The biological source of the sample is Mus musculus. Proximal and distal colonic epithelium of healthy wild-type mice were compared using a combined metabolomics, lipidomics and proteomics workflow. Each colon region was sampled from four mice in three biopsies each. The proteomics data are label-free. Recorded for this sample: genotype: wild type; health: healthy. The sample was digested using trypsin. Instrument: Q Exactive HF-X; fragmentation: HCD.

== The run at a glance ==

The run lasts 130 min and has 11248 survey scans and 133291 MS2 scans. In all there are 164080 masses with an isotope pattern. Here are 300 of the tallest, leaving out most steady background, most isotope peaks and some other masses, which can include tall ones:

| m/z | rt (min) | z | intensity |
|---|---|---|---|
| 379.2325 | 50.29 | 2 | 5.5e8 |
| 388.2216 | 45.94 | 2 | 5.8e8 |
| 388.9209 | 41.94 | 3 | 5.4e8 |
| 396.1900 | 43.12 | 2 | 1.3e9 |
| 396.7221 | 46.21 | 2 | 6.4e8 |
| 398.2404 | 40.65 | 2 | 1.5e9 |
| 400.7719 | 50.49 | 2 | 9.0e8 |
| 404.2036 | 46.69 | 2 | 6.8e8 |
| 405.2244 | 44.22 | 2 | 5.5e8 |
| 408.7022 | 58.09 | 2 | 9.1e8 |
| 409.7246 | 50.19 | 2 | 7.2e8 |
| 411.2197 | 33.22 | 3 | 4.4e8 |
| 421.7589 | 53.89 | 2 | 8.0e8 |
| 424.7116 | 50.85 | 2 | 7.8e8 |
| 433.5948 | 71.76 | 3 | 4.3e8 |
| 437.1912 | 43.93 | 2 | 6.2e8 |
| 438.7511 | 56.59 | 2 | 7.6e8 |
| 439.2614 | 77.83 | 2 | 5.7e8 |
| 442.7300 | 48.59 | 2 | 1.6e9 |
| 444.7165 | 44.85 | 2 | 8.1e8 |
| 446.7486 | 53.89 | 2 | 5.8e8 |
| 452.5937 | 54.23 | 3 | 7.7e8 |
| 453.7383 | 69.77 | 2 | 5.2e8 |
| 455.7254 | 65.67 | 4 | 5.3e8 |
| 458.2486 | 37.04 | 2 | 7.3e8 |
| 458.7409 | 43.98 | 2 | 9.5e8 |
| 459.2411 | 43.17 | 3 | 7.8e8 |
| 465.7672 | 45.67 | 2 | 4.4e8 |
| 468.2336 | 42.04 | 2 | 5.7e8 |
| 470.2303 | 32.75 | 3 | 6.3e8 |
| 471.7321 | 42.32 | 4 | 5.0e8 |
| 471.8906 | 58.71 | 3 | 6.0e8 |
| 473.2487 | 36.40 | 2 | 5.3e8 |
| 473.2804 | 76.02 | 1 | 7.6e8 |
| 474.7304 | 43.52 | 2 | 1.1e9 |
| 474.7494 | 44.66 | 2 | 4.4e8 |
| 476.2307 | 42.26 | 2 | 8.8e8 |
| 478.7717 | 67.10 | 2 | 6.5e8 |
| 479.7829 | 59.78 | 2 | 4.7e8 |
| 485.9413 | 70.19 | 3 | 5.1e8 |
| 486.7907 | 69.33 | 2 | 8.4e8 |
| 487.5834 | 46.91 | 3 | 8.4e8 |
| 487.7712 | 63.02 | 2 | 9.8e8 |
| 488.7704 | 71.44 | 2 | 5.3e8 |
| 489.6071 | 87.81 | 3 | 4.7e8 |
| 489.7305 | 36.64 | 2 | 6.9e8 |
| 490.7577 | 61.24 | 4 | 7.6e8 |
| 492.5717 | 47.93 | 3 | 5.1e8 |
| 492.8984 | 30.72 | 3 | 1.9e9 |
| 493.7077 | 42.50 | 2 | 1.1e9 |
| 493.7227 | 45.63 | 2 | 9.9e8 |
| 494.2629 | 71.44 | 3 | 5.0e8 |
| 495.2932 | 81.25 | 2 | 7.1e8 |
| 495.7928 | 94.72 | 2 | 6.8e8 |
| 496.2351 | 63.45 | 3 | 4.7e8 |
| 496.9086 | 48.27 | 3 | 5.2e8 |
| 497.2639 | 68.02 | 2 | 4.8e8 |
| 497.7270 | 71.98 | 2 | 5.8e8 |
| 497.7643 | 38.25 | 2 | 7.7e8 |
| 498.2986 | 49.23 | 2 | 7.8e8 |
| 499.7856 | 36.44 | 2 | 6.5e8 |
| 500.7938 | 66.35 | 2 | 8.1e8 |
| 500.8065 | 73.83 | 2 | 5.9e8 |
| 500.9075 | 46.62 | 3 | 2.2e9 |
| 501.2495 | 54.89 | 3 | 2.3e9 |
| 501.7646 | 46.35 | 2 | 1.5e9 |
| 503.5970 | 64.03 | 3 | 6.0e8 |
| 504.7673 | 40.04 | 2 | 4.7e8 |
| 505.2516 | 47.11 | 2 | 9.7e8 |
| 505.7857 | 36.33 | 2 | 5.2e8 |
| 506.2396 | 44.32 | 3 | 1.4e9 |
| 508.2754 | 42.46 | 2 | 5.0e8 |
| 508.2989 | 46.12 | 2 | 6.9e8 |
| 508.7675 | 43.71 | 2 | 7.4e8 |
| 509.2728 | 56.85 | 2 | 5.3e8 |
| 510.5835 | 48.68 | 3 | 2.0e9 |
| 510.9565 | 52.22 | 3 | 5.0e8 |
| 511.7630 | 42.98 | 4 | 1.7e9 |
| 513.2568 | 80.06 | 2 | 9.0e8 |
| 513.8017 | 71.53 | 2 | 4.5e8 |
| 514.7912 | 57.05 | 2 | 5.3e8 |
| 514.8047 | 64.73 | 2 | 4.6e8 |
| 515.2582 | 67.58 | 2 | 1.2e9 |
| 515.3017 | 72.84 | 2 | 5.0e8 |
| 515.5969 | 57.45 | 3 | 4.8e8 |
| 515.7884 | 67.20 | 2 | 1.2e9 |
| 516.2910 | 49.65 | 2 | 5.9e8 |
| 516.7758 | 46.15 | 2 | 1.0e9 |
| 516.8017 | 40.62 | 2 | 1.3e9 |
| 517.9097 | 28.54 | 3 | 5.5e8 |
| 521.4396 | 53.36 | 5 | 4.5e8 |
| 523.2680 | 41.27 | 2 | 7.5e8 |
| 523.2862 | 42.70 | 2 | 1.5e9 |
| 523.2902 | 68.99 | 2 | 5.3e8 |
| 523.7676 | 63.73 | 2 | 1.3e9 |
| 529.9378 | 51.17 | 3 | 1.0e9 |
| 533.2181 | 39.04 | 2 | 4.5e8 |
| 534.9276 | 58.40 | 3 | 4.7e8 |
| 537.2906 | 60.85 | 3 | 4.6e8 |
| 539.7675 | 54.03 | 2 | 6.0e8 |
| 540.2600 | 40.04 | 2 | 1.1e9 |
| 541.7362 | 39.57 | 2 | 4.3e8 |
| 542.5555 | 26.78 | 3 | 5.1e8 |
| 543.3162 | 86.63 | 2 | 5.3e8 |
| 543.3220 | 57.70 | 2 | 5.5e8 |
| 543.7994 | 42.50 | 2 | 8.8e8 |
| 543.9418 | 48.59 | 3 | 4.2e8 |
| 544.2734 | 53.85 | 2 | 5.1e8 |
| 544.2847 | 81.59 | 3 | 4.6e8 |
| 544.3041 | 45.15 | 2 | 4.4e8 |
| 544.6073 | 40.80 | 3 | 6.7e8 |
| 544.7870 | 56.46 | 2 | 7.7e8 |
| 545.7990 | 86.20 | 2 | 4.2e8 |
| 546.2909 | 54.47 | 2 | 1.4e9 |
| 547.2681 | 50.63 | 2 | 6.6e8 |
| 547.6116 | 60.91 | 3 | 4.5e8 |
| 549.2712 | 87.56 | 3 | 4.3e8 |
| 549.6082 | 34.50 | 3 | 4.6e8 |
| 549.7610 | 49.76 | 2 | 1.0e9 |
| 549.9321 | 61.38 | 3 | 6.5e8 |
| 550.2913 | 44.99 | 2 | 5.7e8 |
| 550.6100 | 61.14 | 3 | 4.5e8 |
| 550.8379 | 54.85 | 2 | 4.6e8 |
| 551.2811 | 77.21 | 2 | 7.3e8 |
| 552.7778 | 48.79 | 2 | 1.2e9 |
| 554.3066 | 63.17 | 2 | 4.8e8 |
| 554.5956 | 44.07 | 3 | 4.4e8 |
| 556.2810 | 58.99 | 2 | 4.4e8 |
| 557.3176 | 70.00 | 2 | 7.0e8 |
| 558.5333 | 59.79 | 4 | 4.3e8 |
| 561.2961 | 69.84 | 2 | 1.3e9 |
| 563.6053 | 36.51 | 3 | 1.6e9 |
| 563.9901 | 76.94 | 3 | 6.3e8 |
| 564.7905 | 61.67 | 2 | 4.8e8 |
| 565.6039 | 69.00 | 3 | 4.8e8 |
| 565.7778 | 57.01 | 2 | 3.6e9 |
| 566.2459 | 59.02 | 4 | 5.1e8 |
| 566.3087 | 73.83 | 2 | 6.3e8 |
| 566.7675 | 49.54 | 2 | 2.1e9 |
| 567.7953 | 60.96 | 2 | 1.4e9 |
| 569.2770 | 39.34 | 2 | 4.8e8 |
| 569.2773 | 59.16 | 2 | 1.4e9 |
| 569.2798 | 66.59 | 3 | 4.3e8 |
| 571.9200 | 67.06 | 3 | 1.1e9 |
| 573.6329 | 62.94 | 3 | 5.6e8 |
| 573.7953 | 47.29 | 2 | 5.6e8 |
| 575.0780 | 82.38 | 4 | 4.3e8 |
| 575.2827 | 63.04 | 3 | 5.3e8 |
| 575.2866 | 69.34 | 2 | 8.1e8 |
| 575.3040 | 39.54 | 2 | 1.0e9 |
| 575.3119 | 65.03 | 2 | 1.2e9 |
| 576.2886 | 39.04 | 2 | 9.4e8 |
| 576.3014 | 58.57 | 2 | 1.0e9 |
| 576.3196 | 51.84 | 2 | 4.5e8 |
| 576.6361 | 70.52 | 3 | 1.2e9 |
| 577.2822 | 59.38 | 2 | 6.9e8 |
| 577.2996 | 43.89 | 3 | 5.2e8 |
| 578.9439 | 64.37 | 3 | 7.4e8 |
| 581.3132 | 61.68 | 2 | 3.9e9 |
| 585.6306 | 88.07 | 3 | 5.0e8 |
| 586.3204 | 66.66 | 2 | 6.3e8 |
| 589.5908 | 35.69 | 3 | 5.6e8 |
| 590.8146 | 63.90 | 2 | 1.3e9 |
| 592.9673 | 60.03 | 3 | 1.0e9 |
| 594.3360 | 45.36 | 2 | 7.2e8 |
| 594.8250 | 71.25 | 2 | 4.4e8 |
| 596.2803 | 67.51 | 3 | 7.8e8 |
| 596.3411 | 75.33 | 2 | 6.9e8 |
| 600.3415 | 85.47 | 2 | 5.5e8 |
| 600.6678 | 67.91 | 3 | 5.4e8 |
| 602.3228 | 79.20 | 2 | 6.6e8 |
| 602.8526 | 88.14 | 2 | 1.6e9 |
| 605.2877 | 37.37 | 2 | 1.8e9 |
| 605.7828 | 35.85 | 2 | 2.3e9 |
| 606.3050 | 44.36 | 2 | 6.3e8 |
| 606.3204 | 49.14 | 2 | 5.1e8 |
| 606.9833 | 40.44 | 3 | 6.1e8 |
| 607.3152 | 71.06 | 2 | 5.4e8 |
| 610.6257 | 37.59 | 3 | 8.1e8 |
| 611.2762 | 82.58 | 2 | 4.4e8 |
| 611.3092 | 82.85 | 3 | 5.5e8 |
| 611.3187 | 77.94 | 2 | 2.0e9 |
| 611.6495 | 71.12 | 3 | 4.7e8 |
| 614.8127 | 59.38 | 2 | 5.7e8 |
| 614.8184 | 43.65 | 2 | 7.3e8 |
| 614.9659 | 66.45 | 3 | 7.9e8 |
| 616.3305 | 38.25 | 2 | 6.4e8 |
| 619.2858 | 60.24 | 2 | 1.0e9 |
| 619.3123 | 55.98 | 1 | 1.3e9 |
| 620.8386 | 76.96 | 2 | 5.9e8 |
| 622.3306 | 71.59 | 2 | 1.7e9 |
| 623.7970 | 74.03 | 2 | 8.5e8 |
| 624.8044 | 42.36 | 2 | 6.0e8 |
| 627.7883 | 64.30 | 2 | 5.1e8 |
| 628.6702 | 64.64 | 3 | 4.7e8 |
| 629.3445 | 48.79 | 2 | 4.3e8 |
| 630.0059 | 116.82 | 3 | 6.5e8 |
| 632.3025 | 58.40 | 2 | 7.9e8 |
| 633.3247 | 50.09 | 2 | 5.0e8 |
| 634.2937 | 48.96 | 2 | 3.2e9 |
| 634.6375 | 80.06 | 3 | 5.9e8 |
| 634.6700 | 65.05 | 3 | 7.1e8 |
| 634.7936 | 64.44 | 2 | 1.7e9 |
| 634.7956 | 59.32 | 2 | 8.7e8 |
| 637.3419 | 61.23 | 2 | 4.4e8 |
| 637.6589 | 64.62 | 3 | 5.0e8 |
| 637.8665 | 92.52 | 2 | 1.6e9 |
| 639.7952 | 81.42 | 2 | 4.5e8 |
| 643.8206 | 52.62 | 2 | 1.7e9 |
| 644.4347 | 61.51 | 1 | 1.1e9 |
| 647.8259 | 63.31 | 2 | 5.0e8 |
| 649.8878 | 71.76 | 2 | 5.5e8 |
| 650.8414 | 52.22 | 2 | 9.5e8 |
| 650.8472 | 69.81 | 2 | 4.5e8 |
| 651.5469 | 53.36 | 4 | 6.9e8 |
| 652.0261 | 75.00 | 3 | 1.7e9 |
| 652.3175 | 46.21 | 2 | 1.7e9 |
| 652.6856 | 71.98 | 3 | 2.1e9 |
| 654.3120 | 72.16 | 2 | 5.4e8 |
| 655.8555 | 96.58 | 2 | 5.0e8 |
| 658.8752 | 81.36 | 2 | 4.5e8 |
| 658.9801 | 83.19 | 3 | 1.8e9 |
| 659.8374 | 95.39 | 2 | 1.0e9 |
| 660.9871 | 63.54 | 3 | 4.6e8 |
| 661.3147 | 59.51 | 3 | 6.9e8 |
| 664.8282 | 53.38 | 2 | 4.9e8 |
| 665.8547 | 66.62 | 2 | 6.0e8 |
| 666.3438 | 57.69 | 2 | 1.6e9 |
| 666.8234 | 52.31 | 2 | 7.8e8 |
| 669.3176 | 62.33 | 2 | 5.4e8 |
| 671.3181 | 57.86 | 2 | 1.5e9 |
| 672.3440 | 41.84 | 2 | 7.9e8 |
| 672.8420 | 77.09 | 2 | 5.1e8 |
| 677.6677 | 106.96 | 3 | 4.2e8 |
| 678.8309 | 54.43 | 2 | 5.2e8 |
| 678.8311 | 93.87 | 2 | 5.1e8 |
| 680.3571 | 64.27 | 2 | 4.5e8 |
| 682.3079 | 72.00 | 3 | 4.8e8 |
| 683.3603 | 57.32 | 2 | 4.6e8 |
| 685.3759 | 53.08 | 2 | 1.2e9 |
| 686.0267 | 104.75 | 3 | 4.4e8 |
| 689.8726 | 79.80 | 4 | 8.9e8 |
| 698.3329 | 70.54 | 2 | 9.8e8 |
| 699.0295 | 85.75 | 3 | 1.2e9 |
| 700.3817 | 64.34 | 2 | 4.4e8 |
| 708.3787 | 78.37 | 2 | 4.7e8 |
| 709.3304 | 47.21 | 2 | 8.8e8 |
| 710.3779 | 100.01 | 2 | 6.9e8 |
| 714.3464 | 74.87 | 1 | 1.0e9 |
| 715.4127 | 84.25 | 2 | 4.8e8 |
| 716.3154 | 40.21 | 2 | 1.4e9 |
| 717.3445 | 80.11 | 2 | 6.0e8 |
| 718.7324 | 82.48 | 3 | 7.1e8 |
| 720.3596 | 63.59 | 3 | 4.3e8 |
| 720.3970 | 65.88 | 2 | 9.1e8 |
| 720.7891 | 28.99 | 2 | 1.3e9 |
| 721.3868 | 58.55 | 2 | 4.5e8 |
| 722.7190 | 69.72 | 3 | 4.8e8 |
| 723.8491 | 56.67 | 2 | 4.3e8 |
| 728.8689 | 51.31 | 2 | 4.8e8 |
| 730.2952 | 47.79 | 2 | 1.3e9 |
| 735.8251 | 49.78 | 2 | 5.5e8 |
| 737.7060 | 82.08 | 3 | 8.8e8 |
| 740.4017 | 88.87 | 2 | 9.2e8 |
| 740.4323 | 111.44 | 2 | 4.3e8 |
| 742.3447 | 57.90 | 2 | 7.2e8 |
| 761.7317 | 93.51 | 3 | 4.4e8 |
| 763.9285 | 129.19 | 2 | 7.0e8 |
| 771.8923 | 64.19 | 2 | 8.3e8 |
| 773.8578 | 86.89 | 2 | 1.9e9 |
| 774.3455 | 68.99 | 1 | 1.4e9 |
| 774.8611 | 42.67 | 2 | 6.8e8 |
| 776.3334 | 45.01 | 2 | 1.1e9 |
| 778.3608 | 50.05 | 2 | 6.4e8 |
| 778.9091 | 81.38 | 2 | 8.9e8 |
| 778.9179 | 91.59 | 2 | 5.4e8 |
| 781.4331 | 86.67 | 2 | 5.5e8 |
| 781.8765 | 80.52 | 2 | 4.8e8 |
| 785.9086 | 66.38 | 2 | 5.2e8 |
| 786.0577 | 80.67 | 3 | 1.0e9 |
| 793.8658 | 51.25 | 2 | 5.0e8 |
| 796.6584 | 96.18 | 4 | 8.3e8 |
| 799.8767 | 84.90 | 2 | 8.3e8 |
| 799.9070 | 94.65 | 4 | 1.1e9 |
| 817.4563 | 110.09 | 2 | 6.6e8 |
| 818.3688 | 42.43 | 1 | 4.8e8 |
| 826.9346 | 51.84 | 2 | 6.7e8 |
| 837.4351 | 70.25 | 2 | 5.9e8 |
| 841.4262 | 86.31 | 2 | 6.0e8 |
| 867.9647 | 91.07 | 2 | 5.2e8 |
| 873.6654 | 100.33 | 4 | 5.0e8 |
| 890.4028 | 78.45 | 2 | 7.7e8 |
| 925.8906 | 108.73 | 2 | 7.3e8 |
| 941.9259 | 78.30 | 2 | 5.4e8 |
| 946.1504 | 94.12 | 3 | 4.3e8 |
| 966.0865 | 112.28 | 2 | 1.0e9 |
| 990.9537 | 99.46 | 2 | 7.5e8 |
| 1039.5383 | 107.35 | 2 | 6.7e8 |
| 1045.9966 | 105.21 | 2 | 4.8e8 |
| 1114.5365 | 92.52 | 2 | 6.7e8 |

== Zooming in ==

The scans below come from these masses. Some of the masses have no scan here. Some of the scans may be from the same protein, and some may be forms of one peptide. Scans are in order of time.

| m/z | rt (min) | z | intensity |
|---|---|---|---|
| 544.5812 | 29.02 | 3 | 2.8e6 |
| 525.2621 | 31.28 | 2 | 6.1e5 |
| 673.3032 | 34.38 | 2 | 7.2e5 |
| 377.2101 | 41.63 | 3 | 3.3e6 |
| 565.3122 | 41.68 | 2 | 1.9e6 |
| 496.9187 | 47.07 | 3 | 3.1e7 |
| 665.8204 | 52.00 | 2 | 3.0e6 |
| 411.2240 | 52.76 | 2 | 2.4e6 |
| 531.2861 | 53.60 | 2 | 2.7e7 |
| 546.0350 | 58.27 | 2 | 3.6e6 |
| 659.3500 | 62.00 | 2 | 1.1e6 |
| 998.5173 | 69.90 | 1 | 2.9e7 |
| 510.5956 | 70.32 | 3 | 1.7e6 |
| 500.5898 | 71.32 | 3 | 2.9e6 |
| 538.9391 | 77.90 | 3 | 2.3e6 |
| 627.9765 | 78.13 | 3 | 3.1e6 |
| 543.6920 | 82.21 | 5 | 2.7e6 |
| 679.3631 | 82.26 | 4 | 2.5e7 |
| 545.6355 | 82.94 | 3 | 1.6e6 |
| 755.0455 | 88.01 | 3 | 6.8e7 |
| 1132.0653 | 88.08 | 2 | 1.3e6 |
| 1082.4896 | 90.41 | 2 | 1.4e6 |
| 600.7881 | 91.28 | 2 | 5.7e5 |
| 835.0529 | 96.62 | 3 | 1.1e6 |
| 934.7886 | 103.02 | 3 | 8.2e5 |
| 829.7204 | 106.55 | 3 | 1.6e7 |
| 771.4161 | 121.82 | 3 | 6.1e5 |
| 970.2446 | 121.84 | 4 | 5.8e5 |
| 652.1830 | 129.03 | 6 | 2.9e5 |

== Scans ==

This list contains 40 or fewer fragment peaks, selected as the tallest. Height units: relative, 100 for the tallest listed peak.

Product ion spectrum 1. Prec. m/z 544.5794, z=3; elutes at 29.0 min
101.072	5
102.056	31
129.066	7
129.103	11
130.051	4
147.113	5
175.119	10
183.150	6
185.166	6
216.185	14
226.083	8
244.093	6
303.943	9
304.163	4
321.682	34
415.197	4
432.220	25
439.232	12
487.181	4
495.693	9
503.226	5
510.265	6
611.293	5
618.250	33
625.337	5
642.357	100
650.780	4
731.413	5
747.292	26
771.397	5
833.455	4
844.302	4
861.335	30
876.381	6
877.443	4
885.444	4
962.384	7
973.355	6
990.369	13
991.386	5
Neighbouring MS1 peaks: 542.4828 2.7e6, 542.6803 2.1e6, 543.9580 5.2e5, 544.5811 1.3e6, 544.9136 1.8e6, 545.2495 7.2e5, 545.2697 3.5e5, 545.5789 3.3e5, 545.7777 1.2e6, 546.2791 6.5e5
Peaks accounted for:
642.357  y5
321.682  y5++
618.250  b6
102.056  imm(E)
861.335  b8
747.292  b7
432.220  y3
990.369  b9
175.119  y1
495.693  b9++
226.083  internal EN-H2O
962.384  a9
244.093  internal EN
973.355  b9-NH3
771.397  y6
101.072  imm(Q)
503.226  b5
625.337  y5-NH3
415.197  y3-NH3
304.163  y2
844.302  b8-NH3
885.444  y7
487.181  b9-NH3++
Candidates, best first:
* SRDSGDENEPIQER (confidence 99%)
Protein: Palladin (Palld, Q9ET54)

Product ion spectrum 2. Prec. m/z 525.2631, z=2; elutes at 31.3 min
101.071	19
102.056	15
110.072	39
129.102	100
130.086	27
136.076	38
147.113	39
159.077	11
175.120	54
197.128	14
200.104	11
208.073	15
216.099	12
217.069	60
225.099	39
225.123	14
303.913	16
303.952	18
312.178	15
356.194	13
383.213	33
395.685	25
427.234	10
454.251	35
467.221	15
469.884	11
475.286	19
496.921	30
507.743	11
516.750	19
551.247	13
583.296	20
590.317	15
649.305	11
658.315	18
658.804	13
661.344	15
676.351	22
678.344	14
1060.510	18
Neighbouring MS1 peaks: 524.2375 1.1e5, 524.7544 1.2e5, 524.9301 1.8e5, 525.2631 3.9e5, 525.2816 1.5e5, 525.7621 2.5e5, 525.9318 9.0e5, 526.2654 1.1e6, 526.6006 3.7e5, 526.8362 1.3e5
Peaks accounted for:
175.120  y1
110.072  imm(H)
454.251  y4
383.213  y3
583.296  y5
516.750  p-NH3++
101.071  imm(Q)
102.056  imm(E)
467.221  b4
312.178  y2
225.123  b2
197.128  a2
356.194  internal INQ
Candidates, best first:
* [-17.0265]-QINQEAAHR (confidence 99%)
Protein: E3 ubiquitin-protein ligase NEDD4-like (Nedd4l, Q8CFI0)

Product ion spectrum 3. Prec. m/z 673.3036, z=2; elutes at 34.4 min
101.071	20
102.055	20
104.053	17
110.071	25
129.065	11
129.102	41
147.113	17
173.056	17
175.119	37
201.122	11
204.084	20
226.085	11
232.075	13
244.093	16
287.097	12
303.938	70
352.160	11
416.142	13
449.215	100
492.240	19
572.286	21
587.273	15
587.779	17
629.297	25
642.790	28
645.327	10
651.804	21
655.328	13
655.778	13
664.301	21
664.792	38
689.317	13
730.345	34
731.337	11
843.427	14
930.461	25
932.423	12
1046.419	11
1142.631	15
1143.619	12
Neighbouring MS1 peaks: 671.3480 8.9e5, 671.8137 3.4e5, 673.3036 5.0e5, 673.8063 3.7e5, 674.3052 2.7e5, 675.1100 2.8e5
Peaks accounted for:
664.792  p-NH3++
175.119  y1
730.345  y6
629.297  y5
930.461  y8
110.071  imm(H)
664.301  p-H2O++
102.055  imm(E)
492.240  y4
173.056  b1
587.779  y10++ iso1
587.273  y10++
843.427  y7
416.142  b3
287.097  b2
Candidates, best first:
* [+43.0058]-ENESLTHSTER (confidence 90%)
Protein: Palladin (Palld, Q9ET54)

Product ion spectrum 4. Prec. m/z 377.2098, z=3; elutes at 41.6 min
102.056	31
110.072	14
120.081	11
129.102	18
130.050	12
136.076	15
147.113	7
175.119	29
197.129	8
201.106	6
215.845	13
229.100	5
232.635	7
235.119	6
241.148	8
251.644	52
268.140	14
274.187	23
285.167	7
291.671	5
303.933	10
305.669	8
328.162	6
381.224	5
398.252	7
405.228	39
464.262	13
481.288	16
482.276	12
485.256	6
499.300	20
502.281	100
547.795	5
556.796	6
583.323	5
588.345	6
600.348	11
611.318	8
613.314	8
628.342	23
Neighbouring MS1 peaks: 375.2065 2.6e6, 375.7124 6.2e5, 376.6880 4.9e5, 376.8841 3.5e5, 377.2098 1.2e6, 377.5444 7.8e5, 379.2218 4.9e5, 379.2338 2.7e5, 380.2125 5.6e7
Peaks accounted for:
502.281  y4
251.644  y4++
405.228  y3
102.056  imm(E)
175.119  y1
274.187  y2
628.342  b5
499.300  b4
481.288  b4-H2O
268.140  b2-NH3
482.276  b4-NH3
600.348  a5
613.314  y5-H2O
611.318  b5-NH3
305.669  b5-H2O++
241.148  b4-H2O++
285.167  b2
398.252  b3
485.256  y4-NH3
201.106  internal PM-CO
381.224  b3-NH3
229.100  internal PM
Candidates, best first:
* QRLTEPMVR (confidence 99%)
Protein: NADH-ubiquinone oxidoreductase 75 kDa subunit, mitochondrial (Ndufs1, Q91VD9)

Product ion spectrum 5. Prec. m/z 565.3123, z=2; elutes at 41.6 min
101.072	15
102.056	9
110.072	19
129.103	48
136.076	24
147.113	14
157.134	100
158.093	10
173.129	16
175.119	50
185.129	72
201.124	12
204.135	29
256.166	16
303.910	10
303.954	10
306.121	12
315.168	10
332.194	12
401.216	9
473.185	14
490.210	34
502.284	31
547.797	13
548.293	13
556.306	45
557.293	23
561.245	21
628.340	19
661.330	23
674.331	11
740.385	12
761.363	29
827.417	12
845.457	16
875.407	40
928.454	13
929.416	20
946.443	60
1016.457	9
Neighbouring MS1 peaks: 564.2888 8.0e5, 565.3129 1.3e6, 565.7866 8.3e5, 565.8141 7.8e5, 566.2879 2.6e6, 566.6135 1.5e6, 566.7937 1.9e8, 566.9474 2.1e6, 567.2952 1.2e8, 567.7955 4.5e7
The same neutral mass as scan 4, in a different charge state and at about the same time. Recurring here: that scan's b5, y1 and y4.
Peaks accounted for:
175.119  y1
556.306  p-H2O++
502.284  y4
628.340  b5
845.457  y7
101.072  a1
158.093  y1-NH3
102.056  imm(E)
Candidates, best first:
* QRLTEPMVR (confidence 90%)
Protein: NADH-ubiquinone oxidoreductase 75 kDa subunit, mitochondrial (Ndufs1, Q91VD9)

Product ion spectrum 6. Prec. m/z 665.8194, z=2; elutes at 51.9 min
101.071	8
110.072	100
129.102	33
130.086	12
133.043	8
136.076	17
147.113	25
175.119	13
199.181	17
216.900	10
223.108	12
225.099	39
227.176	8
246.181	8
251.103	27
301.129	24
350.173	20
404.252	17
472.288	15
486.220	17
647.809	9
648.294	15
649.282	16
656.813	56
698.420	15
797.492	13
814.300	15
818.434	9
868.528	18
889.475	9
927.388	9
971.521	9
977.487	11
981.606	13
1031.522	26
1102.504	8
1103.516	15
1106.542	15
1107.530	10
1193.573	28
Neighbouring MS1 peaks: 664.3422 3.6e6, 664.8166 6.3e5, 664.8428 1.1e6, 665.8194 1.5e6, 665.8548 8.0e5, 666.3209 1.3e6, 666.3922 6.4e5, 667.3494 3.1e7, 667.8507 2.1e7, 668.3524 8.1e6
Peaks accounted for:
110.072  imm(H)
656.813  p-H2O++
225.099  b2
129.102  y1-H2O
1193.573  y11
147.113  y1
404.252  y4
814.300  b7
1106.542  y10
130.086  y1-NH3
927.388  b8
246.181  y2
Candidates, best first:
* HSEMEEAIGTVK (confidence 99%)
Protein: Serine/threonine-protein kinase MRCK beta (Cdc42bpb, Q7TT50)

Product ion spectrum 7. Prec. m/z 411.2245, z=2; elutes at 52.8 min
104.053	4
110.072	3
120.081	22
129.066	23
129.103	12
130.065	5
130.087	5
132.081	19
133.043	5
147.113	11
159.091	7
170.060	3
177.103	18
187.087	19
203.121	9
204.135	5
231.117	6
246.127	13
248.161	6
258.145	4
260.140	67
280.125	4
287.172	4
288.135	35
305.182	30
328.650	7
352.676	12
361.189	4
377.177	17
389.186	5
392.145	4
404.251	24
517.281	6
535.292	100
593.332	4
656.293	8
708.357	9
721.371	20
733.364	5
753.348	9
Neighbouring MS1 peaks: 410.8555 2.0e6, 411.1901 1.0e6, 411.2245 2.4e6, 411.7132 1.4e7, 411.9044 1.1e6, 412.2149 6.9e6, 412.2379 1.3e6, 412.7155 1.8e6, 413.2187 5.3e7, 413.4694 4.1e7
Peaks accounted for:
120.081  imm(F)
129.103  y1-H2O
147.113  y1
708.357  y6
130.087  y1-NH3
204.135  y2
593.332  y5
Candidates, best first:
* IDEFIGK (confidence 90%)
Protein: Zinc finger protein ZPR1 (Zpr1, Q62384)
Apparently also in the isolation window: TWMVGTK (2+), giving y2 248.161, b2 288.135, y3 305.182, y4 404.251, y5 535.292, y6 721.371

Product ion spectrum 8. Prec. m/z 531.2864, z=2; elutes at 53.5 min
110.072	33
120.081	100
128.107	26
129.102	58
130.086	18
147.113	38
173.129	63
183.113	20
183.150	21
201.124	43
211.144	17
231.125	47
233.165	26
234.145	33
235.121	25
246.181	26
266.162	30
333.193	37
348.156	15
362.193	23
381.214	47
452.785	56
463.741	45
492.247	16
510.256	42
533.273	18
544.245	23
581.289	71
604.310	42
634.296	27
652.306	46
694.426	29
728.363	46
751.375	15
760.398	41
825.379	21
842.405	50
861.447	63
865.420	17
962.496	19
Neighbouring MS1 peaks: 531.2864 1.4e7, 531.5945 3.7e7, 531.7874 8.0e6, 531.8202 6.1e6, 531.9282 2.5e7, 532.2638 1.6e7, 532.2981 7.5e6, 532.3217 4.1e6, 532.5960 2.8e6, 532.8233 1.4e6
Peaks accounted for:
861.447  y8
173.129  a2
129.102  y1-H2O
201.124  b2
604.310  y5
760.398  y7
147.113  y1
333.193  y2
183.113  b2-H2O
962.496  y9
533.273  y4
130.086  y1-NH3
Candidates, best first:
* VTTGVAAEWK (confidence 99%)
Protein: NADH-ubiquinone oxidoreductase 75 kDa subunit, mitochondrial (Ndufs1, Q91VD9)
Apparently also in the isolation window: KHPDSSVNFAEFSK (3+), giving y2 234.145, b2 266.162, y3 381.214, y4 510.256, b6 652.306, y6 728.363, b7 751.375, y7 842.405, b8 865.420

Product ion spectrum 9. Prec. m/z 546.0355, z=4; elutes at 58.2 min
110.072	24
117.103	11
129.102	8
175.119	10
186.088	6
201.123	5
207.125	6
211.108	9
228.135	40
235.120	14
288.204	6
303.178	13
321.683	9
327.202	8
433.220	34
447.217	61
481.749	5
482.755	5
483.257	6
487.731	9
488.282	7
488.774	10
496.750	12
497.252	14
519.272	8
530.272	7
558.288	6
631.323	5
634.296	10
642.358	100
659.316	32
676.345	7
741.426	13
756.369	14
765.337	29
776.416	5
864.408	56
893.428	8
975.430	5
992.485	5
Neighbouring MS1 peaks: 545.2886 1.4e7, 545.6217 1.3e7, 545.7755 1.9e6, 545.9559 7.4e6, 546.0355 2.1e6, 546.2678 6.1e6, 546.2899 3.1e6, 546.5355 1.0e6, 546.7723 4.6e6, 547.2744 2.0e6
Peaks accounted for: nothing assigned
Candidates, best first: not identified

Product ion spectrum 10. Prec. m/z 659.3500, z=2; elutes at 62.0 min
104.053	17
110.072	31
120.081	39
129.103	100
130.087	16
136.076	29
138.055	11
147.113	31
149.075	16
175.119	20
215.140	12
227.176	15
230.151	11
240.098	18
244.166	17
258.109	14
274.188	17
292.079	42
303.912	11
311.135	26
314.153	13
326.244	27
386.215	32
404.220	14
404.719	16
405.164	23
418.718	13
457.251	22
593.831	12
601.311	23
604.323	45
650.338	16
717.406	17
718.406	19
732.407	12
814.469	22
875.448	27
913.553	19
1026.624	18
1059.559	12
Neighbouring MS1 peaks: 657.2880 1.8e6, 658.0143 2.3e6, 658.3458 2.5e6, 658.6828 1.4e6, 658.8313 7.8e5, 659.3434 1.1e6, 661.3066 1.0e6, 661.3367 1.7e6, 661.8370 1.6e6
Peaks accounted for:
129.103  y1-H2O
292.079  b2
147.113  y1
405.164  b3
814.469  y7
1026.624  y9
104.053  imm(M)
244.166  y2
130.087  y1-NH3
593.831  y10++
Candidates, best first:
* MC[+57.0215]LVEIEKAPK (confidence 99%)
Protein: NADH-ubiquinone oxidoreductase 75 kDa subunit, mitochondrial (Ndufs1, Q91VD9)

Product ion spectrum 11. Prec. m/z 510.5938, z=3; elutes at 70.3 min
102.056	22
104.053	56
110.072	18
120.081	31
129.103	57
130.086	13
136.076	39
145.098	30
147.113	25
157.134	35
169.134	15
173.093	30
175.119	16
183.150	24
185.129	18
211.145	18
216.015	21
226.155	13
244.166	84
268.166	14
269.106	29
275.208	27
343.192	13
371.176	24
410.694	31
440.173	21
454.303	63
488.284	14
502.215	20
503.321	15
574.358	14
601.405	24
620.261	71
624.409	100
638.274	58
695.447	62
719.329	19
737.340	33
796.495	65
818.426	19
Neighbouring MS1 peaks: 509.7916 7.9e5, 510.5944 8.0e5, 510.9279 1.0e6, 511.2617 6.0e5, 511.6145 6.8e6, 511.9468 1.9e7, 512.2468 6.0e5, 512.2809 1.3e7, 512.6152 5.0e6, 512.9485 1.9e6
Peaks accounted for:
129.103  y1-H2O
104.053  imm(M)
275.208  y2
147.113  y1
102.056  imm(E)
502.215  b4
818.426  y7
503.321  y4
574.358  y5
130.086  y1-NH3
Candidates, best first:
* MPLC[+57.0215]PIDEAIDKK (confidence 90%)
Protein: Resistin (Retn, Q99P87)

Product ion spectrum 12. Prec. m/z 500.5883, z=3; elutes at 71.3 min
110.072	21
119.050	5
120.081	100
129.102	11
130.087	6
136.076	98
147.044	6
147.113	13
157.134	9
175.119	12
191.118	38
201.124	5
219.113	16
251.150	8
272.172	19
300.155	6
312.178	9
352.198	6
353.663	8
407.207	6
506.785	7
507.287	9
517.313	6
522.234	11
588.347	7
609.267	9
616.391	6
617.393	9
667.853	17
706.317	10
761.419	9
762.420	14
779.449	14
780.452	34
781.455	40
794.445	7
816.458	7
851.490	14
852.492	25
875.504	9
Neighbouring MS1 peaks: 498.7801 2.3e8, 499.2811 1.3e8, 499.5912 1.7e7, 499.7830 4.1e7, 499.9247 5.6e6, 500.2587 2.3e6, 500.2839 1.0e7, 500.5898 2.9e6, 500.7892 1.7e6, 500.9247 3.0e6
Peaks accounted for:
110.072  imm(H)
175.119  y1
522.234  y4
706.317  y6
609.267  y5
353.663  y6++
794.445  b7
407.207  y3
Candidates, best first:
* ITLHITDPSDMTR (confidence 90%)
Protein: Zinc finger protein ZPR1 (Zpr1, Q62384)

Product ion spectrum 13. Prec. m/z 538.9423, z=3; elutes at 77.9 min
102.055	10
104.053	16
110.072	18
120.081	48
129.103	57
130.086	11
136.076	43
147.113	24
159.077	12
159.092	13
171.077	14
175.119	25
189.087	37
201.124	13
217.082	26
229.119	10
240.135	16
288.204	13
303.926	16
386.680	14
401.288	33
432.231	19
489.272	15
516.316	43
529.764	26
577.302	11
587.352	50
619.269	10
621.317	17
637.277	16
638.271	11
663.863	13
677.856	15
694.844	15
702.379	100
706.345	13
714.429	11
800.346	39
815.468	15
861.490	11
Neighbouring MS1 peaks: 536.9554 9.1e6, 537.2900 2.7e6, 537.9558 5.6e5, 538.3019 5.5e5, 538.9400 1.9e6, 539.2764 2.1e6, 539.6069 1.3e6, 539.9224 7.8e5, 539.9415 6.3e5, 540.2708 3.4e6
Peaks accounted for:
702.379  y6
587.352  y5
136.076  imm(Y)
516.316  y4
800.346  b6
189.087  a2
401.288  y3
217.082  b2
175.119  y1
815.468  y7
288.204  y2
201.124  internal ID-CO
619.269  b5-H2O
102.055  imm(E)
229.119  internal ID
Candidates, best first:
* SEEKYYIDADLLR (confidence 90%)
Protein: Nuclear pore complex protein Nup54 (Nup54, Q8BTS4)

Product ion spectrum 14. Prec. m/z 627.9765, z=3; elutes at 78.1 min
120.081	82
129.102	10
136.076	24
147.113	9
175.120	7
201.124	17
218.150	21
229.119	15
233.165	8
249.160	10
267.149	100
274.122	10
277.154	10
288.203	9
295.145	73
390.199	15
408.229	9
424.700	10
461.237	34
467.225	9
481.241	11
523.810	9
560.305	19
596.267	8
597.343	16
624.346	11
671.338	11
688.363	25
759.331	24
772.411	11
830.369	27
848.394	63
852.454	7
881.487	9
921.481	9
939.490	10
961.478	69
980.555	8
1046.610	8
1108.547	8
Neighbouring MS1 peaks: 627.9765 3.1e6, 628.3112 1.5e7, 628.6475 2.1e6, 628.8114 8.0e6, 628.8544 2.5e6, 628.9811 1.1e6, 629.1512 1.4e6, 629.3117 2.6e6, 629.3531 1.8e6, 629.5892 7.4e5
Peaks accounted for:
120.081  imm(F)
136.076  imm(Y)
201.124  a2
229.119  b2
772.411  y7
129.102  y1-H2O
147.113  y1
Candidates, best first:
* IDLGTTYSC[+57.0215]VGVFQHGK (confidence 50%)
Protein: Heat shock cognate 71 kDa protein (Hspa8, P63017) (or a close relative), if the peptide is right

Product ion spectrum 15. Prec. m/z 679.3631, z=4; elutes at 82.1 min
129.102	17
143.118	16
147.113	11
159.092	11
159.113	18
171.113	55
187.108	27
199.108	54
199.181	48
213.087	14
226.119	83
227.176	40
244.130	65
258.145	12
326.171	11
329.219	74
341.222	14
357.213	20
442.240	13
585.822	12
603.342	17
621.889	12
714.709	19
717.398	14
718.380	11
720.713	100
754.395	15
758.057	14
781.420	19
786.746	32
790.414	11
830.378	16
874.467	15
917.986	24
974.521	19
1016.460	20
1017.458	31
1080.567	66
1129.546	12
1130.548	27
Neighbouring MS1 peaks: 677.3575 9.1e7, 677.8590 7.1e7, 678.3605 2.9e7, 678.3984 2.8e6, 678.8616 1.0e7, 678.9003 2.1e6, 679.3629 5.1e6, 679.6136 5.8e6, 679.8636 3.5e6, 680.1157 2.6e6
Peaks accounted for:
720.713  y19+++
226.119  b3-H2O
329.219  a4
1080.567  y19++
244.130  b3
171.113  internal GL
199.108  internal PT
786.746  y21+++
187.108  b2
917.986  y16++
357.213  b4
781.420  y14++
974.521  y17++
159.113  a2
129.102  y1-H2O
603.342  y11++
143.118  internal GL-CO
754.395  y20+++
874.467  y15++
213.087  internal PD
717.398  y13++
442.240  y4
258.145  internal SGL
159.092  imm(W)
147.113  y1
326.171  internal PDL
Candidates, best first:
* VSGLPTPDLSWQLDGKPIRPDSAHK (confidence 99%)
Protein: Palladin (Palld, Q9ET54)

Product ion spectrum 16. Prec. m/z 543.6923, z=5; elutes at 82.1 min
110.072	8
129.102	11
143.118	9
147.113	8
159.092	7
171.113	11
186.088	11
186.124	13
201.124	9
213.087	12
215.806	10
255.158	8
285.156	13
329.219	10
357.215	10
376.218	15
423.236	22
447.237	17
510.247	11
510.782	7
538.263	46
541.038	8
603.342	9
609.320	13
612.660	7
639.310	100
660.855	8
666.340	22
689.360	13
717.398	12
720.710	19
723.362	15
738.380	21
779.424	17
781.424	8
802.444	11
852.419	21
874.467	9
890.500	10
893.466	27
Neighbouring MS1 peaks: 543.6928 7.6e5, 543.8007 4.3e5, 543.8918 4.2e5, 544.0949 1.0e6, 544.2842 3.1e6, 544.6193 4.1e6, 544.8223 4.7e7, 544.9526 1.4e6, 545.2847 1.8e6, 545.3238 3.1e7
Same neutral mass as scan 15, in a different charge state and at about the same time. The peaks in common include that scan's b4, y1, y11++, y13++, y14++, y15++ and y19+++.
Peaks accounted for:
720.710  y19+++
717.398  y13++
129.102  y1-H2O
357.215  b4
329.219  a4
874.467  y15++
603.342  y11++
147.113  y1
110.072  imm(H)
781.424  y14++
660.855  y12++
510.782  y9++
159.092  imm(W)
Candidates, best first:
* VSGLPTPDLSWQLDGKPIRPDSAHK (confidence 90%)
Protein: Palladin (Palld, Q9ET54)
Apparently also in the isolation window: VC[+57.0215]HLVGINVTDFTR (3+), giving y3 423.236, b4 510.247, y4 538.263, b5 609.320, y5 639.310, b6 666.340, y6 738.380, b7 779.424, y7 852.419, b8 893.466

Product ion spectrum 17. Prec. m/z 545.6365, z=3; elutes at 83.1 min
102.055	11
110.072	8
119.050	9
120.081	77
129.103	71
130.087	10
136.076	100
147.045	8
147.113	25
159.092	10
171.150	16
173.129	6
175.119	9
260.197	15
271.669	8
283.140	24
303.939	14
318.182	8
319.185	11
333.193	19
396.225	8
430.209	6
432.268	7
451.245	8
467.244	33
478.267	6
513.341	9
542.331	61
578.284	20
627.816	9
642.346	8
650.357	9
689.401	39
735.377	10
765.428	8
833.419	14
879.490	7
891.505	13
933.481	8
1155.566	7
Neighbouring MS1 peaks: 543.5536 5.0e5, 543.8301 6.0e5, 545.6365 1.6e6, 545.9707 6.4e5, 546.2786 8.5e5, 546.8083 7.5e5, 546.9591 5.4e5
Peaks accounted for:
120.081  imm(F)
129.103  y1-H2O
542.331  y5
689.401  y6
147.113  y1
283.140  internal PNA
260.197  y2
833.419  b7
130.087  y1-NH3
396.225  internal PNAI
271.669  y5++
430.209  internal FPNA
Candidates, best first:
* IKQDFNSLFPNAIK (confidence 90%)
Protein: Resistin (Retn, Q99P87)

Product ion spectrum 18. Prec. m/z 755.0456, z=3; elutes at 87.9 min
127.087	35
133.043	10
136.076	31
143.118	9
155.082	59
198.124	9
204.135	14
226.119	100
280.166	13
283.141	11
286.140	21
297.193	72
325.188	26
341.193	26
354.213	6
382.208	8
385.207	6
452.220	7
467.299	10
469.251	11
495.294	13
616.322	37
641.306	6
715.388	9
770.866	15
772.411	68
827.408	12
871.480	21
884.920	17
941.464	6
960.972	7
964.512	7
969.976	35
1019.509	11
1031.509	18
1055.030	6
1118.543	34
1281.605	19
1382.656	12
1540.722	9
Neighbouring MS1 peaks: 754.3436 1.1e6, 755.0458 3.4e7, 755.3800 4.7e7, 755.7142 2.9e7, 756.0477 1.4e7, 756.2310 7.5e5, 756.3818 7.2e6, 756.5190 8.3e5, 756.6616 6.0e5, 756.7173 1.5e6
Peaks accounted for:
226.119  b3
297.193  a4
772.411  y7
155.082  b2
616.322  y5
127.087  a2
969.976  y18++
1118.543  y10
136.076  imm(Y)
341.193  y3
325.188  b4
871.480  y8
286.140  internal GID
1281.605  y11
1031.509  y9
884.920  y16++
770.866  y14++
204.135  y2
495.294  b6
827.408  y15++
1382.656  y12
469.251  y4
1019.509  y19++
467.299  a6
133.043  imm(C(cam))
1540.722  y14
715.388  y6
198.124  a3
382.208  b5
964.512  b11-H2O
960.972  y18-H2O++
354.213  a5
941.464  y17++
385.207  internal VGID
641.306  y11++
1055.030  y20++
Candidates, best first:
* GPAVGIDLGTTYSC[+57.0215]VGVFQHGK (confidence 99%)
Protein: Heat shock cognate 71 kDa protein (Hspa8, P63017)

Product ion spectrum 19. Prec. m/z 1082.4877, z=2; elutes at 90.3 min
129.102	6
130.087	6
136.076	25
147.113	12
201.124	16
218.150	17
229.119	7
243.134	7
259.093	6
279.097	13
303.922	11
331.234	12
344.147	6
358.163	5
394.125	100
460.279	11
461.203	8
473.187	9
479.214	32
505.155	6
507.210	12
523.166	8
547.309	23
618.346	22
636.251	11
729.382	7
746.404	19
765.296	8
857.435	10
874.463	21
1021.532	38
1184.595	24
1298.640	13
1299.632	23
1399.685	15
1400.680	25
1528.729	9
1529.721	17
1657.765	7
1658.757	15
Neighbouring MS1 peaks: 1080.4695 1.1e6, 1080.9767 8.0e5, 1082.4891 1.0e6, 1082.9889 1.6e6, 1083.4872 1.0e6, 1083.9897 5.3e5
Peaks accounted for:
394.125  b3
1021.532  y9
479.214  a4
136.076  imm(Y)
1400.680  y12 iso1
1184.595  y10
547.309  y5
618.346  y6
874.463  y8
746.404  y7
1529.721  y13 iso1
218.150  y2
201.124  y2-NH3
1399.685  y12
1298.640  y11
279.097  b2
147.113  y1
507.210  b4
331.234  y3
460.279  y4
636.251  b5
857.435  y8-NH3
1528.729  y13
473.187  internal DDIE
765.296  b6
229.119  internal DI
1657.765  y14
729.382  y7-NH3
243.134  internal IE
259.093  internal EE
344.147  internal DDI
129.102  y1-H2O
130.087  y1-NH3
358.163  internal DIE
Candidates, best first:
* YDDIEETNYFQQASELAK (confidence 99%)
Protein: NADH-ubiquinone oxidoreductase 75 kDa subunit, mitochondrial (Ndufs1, Q91VD9)

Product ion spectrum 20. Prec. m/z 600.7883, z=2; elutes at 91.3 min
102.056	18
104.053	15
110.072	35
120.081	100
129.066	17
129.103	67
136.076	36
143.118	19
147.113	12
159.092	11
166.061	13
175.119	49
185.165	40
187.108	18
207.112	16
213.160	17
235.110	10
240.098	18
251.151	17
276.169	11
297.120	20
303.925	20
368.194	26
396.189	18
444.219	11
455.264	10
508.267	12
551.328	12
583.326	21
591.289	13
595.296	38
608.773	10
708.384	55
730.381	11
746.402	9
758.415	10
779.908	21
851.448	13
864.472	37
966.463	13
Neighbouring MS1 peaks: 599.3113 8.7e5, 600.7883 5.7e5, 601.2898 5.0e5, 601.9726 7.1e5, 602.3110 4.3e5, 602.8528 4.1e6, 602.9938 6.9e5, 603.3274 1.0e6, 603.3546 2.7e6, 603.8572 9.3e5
Peaks accounted for:
120.081  imm(F)
175.119  y1
207.112  a2
104.053  imm(M)
966.463  y8
591.289  y5
235.110  b2
Candidates, best first:
* FSFDIM[+15.9949]PTAR (confidence 60%)

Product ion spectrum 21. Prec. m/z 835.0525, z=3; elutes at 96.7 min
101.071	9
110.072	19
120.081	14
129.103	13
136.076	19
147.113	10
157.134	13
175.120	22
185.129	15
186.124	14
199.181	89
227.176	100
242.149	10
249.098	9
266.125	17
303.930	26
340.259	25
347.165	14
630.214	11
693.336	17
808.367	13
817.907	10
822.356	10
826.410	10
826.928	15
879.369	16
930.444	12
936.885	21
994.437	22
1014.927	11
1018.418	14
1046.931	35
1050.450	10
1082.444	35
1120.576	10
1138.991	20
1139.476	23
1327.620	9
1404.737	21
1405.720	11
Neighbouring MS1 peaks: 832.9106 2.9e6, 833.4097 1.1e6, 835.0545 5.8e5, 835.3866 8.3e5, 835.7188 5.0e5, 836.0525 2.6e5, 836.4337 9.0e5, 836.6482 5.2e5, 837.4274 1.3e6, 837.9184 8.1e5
Peaks accounted for:
227.176  b2
199.181  a2
1046.931  y17++
1082.444  y18++
340.259  b3
175.120  y1
994.437  y8
936.885  y15++
1138.991  y19++
136.076  imm(Y)
693.336  y6
879.369  y14++
185.129  internal LA
347.165  y3
120.081  imm(F)
1018.418  y16++
186.124  internal KG
157.134  internal LA-CO
808.367  y7
930.444  y8-CH4SO
1014.927  y17-CH4SO++
242.149  internal LAG
1050.450  y18-CH4SO++
Candidates, best first:
* LLLAGYDDFNC[+57.0215]NIWDAM[+15.9949]KGDR (confidence 99%)
Protein: Guanine nucleotide-binding protein G(I)/G(S)/G(T) subunit beta-2 (Gnb2, P62880)

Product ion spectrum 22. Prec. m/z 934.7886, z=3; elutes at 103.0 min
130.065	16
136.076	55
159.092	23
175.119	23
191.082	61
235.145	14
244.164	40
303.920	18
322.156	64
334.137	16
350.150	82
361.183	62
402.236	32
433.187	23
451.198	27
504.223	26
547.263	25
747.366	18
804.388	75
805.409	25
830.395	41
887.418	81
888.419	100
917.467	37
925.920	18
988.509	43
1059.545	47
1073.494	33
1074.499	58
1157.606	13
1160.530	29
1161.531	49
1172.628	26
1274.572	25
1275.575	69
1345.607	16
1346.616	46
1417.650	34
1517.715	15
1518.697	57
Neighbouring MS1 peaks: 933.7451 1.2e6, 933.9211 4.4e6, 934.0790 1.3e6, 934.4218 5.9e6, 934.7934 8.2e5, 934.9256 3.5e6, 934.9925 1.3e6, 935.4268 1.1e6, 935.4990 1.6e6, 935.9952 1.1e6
Peaks accounted for:
887.418  b8
244.164  y2
1417.650  b12
1157.606  y11
Candidates, best first:
* NSQLDKNSEIC[+57.0215]QEVQAVC[+57.0215]DALGVPK (confidence 60%)
Protein: Protein FAM98B (Fam98b, Q80VD1), if the peptide is right
Apparently also in the isolation window: YWTAANSWGPWWGER (2+), giving y1 175.119, b2 350.150, y3 361.183, b3 451.198, y4 547.263, y6 830.395, y8 1073.494, y9 1160.530, y10 1274.572, y11 1345.607

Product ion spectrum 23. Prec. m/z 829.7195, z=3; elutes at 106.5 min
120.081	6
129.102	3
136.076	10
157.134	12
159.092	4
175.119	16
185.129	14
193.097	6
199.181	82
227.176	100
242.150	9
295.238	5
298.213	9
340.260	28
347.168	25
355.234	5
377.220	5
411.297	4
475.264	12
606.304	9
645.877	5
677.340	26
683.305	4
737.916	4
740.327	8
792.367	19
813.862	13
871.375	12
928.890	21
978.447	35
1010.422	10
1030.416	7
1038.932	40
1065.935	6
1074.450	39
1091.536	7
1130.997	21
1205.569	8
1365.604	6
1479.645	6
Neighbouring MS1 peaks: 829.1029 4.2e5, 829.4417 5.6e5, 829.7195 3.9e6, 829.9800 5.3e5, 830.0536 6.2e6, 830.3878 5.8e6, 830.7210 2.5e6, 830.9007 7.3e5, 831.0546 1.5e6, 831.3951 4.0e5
Compared with scan 21, this peptide measures about 16.00 Da lighter. Recurring here: that scan's b2, b3, y1 and y3. Moved by the same mass, divided by the ion's charge: that scan's y6 to 677.340, y7 to 792.367, y8 to 978.447, y14++ to 871.375, y15++ to 928.890.
Peaks accounted for:
227.176  b2
199.181  a2
1038.932  y17++
1074.450  y18++
978.447  y8
340.260  b3
677.340  y6
347.168  y3
928.890  y15++
1130.997  y19++
792.367  y7
175.119  y1
185.129  internal LA
813.862  y13++
871.375  y14++
157.134  internal LA-CO
475.264  y4
1010.422  y16++
136.076  imm(Y)
298.213  internal LLA
606.304  y5
242.150  internal LAG
740.327  y12++
1205.569  y10
1091.536  y9
1030.416  y17-NH3++
1365.604  y11
1479.645  y12
1065.935  y18-NH3++
120.081  imm(F)
355.234  internal LLAG
411.297  b4
683.305  y11++
159.092  imm(W)
Candidates, best first:
* LLLAGYDDFNC[+57.0215]NIWDAMKGDR (confidence 99%)
Protein: Guanine nucleotide-binding protein G(I)/G(S)/G(T) subunit beta-2 (Gnb2, P62880)

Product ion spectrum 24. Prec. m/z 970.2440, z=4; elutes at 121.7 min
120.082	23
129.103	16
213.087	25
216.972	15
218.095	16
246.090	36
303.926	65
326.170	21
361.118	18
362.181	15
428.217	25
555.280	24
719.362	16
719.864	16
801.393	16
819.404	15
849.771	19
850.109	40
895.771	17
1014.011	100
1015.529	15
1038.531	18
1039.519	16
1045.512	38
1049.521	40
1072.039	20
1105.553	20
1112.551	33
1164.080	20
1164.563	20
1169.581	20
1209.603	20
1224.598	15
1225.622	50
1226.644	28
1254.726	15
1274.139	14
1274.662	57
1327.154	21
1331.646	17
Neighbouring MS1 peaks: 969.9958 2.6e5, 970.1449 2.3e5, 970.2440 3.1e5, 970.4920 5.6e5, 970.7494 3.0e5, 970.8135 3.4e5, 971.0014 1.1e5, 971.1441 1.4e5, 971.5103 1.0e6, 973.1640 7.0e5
Peaks accounted for:
1014.011  y18++
1225.622  b12
1049.521  y19++
1112.551  b11
428.217  b4
326.170  internal DIP
1164.080  y21++
719.864  b14++ iso1
129.103  y1-H2O
719.362  b14++
Candidates, best first:
* VAEQVGIDKGDIPDLTQAPSSLMETLEQHLNTLEGK isolated at M+1 (confidence 45%)
* VAEQVGIDKGDIPDLTQ[+0.9840]APSSLMETLEQHLNTLEGK (confidence 15%)
Protein: Clathrin coat assembly protein AP180 (Snap91, Q61548), if the peptide is right

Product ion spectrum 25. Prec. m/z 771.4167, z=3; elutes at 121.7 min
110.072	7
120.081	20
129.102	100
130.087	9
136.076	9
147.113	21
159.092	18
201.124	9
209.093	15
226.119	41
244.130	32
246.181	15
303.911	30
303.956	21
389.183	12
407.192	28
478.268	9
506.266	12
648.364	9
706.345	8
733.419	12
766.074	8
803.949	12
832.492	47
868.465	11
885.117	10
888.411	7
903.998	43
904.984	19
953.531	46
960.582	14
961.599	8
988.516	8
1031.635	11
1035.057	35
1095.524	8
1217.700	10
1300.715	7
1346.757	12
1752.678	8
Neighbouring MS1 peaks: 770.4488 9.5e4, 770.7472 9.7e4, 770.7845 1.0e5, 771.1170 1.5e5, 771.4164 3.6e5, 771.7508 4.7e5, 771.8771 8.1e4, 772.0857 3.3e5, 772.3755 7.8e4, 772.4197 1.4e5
Peaks accounted for:
129.102  y1-H2O
832.492  y7
953.531  y16++
903.998  y15++
226.119  b2-H2O
1035.057  y17++
244.130  b2
407.192  b3
147.113  y1
120.081  imm(F)
159.092  imm(W)
246.181  y2
960.582  y8
803.949  y13++
1346.757  y11
389.183  b3-H2O
506.266  b4
868.465  y14++
1031.635  y9
1217.700  y10
136.076  imm(Y)
478.268  a4
130.087  y1-NH3
1095.524  b9
706.345  b6
Candidates, best first:
* DKYVAEFLEWAKPFTQLVK (confidence 99%)
Protein: Serine/threonine-protein kinase MRCK beta (Cdc42bpb, Q7TT50)

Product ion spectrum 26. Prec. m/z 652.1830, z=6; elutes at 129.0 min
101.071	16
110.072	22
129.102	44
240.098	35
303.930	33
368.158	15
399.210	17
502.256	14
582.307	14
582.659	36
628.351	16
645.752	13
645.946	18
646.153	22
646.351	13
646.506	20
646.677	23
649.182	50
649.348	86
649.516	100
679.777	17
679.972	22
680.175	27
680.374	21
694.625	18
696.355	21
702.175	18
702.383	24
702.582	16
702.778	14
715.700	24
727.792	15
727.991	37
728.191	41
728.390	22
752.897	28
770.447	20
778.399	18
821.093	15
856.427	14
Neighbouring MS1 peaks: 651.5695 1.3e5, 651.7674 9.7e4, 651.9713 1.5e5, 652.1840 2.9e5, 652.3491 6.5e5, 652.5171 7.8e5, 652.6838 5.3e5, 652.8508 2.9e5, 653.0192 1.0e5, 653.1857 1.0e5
Peaks accounted for:
649.516  p-NH3^6 iso1
649.348  p-NH3^6
649.182  p-H2O^6
582.659  y15+++
240.098  b2-NH3
752.897  y13++
110.072  imm(H)
696.355  y12++
778.399  y20+++
399.210  y3
101.071  a1
821.093  y21+++
368.158  b3-NH3
502.256  b9-H2O++
856.427  y7
Candidates, best first:
* QQQEGLSHLISIIKDDLEDIKLVEHGLNETIHSR (confidence 60%)
Protein: Nuclear pore complex protein Nup54 (Nup54, Q8BTS4), if the peptide is right

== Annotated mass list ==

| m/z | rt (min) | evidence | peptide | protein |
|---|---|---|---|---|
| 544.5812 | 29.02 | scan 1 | SRDSGDENEPIQER | Palld |
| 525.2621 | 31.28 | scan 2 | [-17.0265]-QINQEAAHR | Nedd4l |
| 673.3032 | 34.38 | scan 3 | [+43.0058]-ENESLTHSTER | Palld |
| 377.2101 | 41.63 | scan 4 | QRLTEPMVR | Ndufs1 |
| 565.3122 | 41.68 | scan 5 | QRLTEPMVR | Ndufs1 |
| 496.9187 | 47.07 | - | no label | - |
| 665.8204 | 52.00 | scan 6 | HSEMEEAIGTVK | Cdc42bpb |
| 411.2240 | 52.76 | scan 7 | IDEFIGK | Zpr1 |
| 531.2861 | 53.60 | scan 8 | VTTGVAAEWK | Ndufs1 |
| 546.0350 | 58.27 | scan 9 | no label | - |
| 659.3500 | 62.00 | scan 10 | MC[+57.0215]LVEIEKAPK | Ndufs1 |
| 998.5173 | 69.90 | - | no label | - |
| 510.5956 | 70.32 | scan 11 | MPLC[+57.0215]PIDEAIDKK | Retn |
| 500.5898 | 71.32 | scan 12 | ITLHITDPSDMTR | Zpr1 |
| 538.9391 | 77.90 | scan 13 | SEEKYYIDADLLR | Nup54 |
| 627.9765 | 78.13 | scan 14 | IDLGTTYSC[+57.0215]VGVFQHGK (only a guess) | Hspa8 (or a close relative), if the peptide is right |
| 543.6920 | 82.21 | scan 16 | VSGLPTPDLSWQLDGKPIRPDSAHK | Palld |
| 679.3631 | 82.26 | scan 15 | VSGLPTPDLSWQLDGKPIRPDSAHK | Palld |
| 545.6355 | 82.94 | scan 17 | IKQDFNSLFPNAIK | Retn |
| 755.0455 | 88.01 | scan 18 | GPAVGIDLGTTYSC[+57.0215]VGVFQHGK | Hspa8 |
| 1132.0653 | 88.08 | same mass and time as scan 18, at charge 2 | GPAVGIDLGTTYSC[+57.0215]VGVFQHGK | Hspa8 |
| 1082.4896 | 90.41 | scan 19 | YDDIEETNYFQQASELAK | Ndufs1 |
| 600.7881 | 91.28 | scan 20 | FSFDIM[+15.9949]PTAR (uncertain) | - |
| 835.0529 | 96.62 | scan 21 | LLLAGYDDFNC[+57.0215]NIWDAM[+15.9949]KGDR | Gnb2 |
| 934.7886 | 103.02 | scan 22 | NSQLDKNSEIC[+57.0215]QEVQAVC[+57.0215]DALGVPK (uncertain) | Fam98b, if the peptide is right |
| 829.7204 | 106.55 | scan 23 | LLLAGYDDFNC[+57.0215]NIWDAMKGDR | Gnb2 |
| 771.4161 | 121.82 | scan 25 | DKYVAEFLEWAKPFTQLVK | Cdc42bpb |
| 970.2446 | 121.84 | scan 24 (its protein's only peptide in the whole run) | VAEQVGIDKGDIPDLTQAPSSLMETLEQHLNTLEGK isolated at M+1 (only a guess) | Snap91, if the peptide is right (rests on one peptide) |
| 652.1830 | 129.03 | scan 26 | QQQEGLSHLISIIKDDLEDIKLVEHGLNETIHSR (uncertain) | Nup54, if the peptide is right |

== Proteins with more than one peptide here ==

- Scans 1, 3, 15 and 16: 3 peptides of Palladin (Palld, Q9ET54). These scans cover residues 1143-1156, 1183-1207 and 1295-1305 of its 1408 residues.
- Scans 4, 5, 8, 10 and 19: 4 peptides of NADH-ubiquinone oxidoreductase 75 kDa subunit, mitochondrial (Ndufs1, Q91VD9). These scans cover residues 77-87, 300-308, 502-511 and 656-673 of its 727 residues.
- Scans 6 and 25: 2 peptides of Serine/threonine-protein kinase MRCK beta (Cdc42bpb, Q7TT50). These scans cover residues 49-67 and 748-759 of its 1713 residues.
- Scans 7 and 12: 2 peptides of Zinc finger protein ZPR1 (Zpr1, Q62384). These scans cover residues 175-181 and 311-323 of its 459 residues.
- Scans 11 and 17: 2 peptides of Resistin (Retn, Q99P87). These scans cover residues 23-49 of its 114 residues.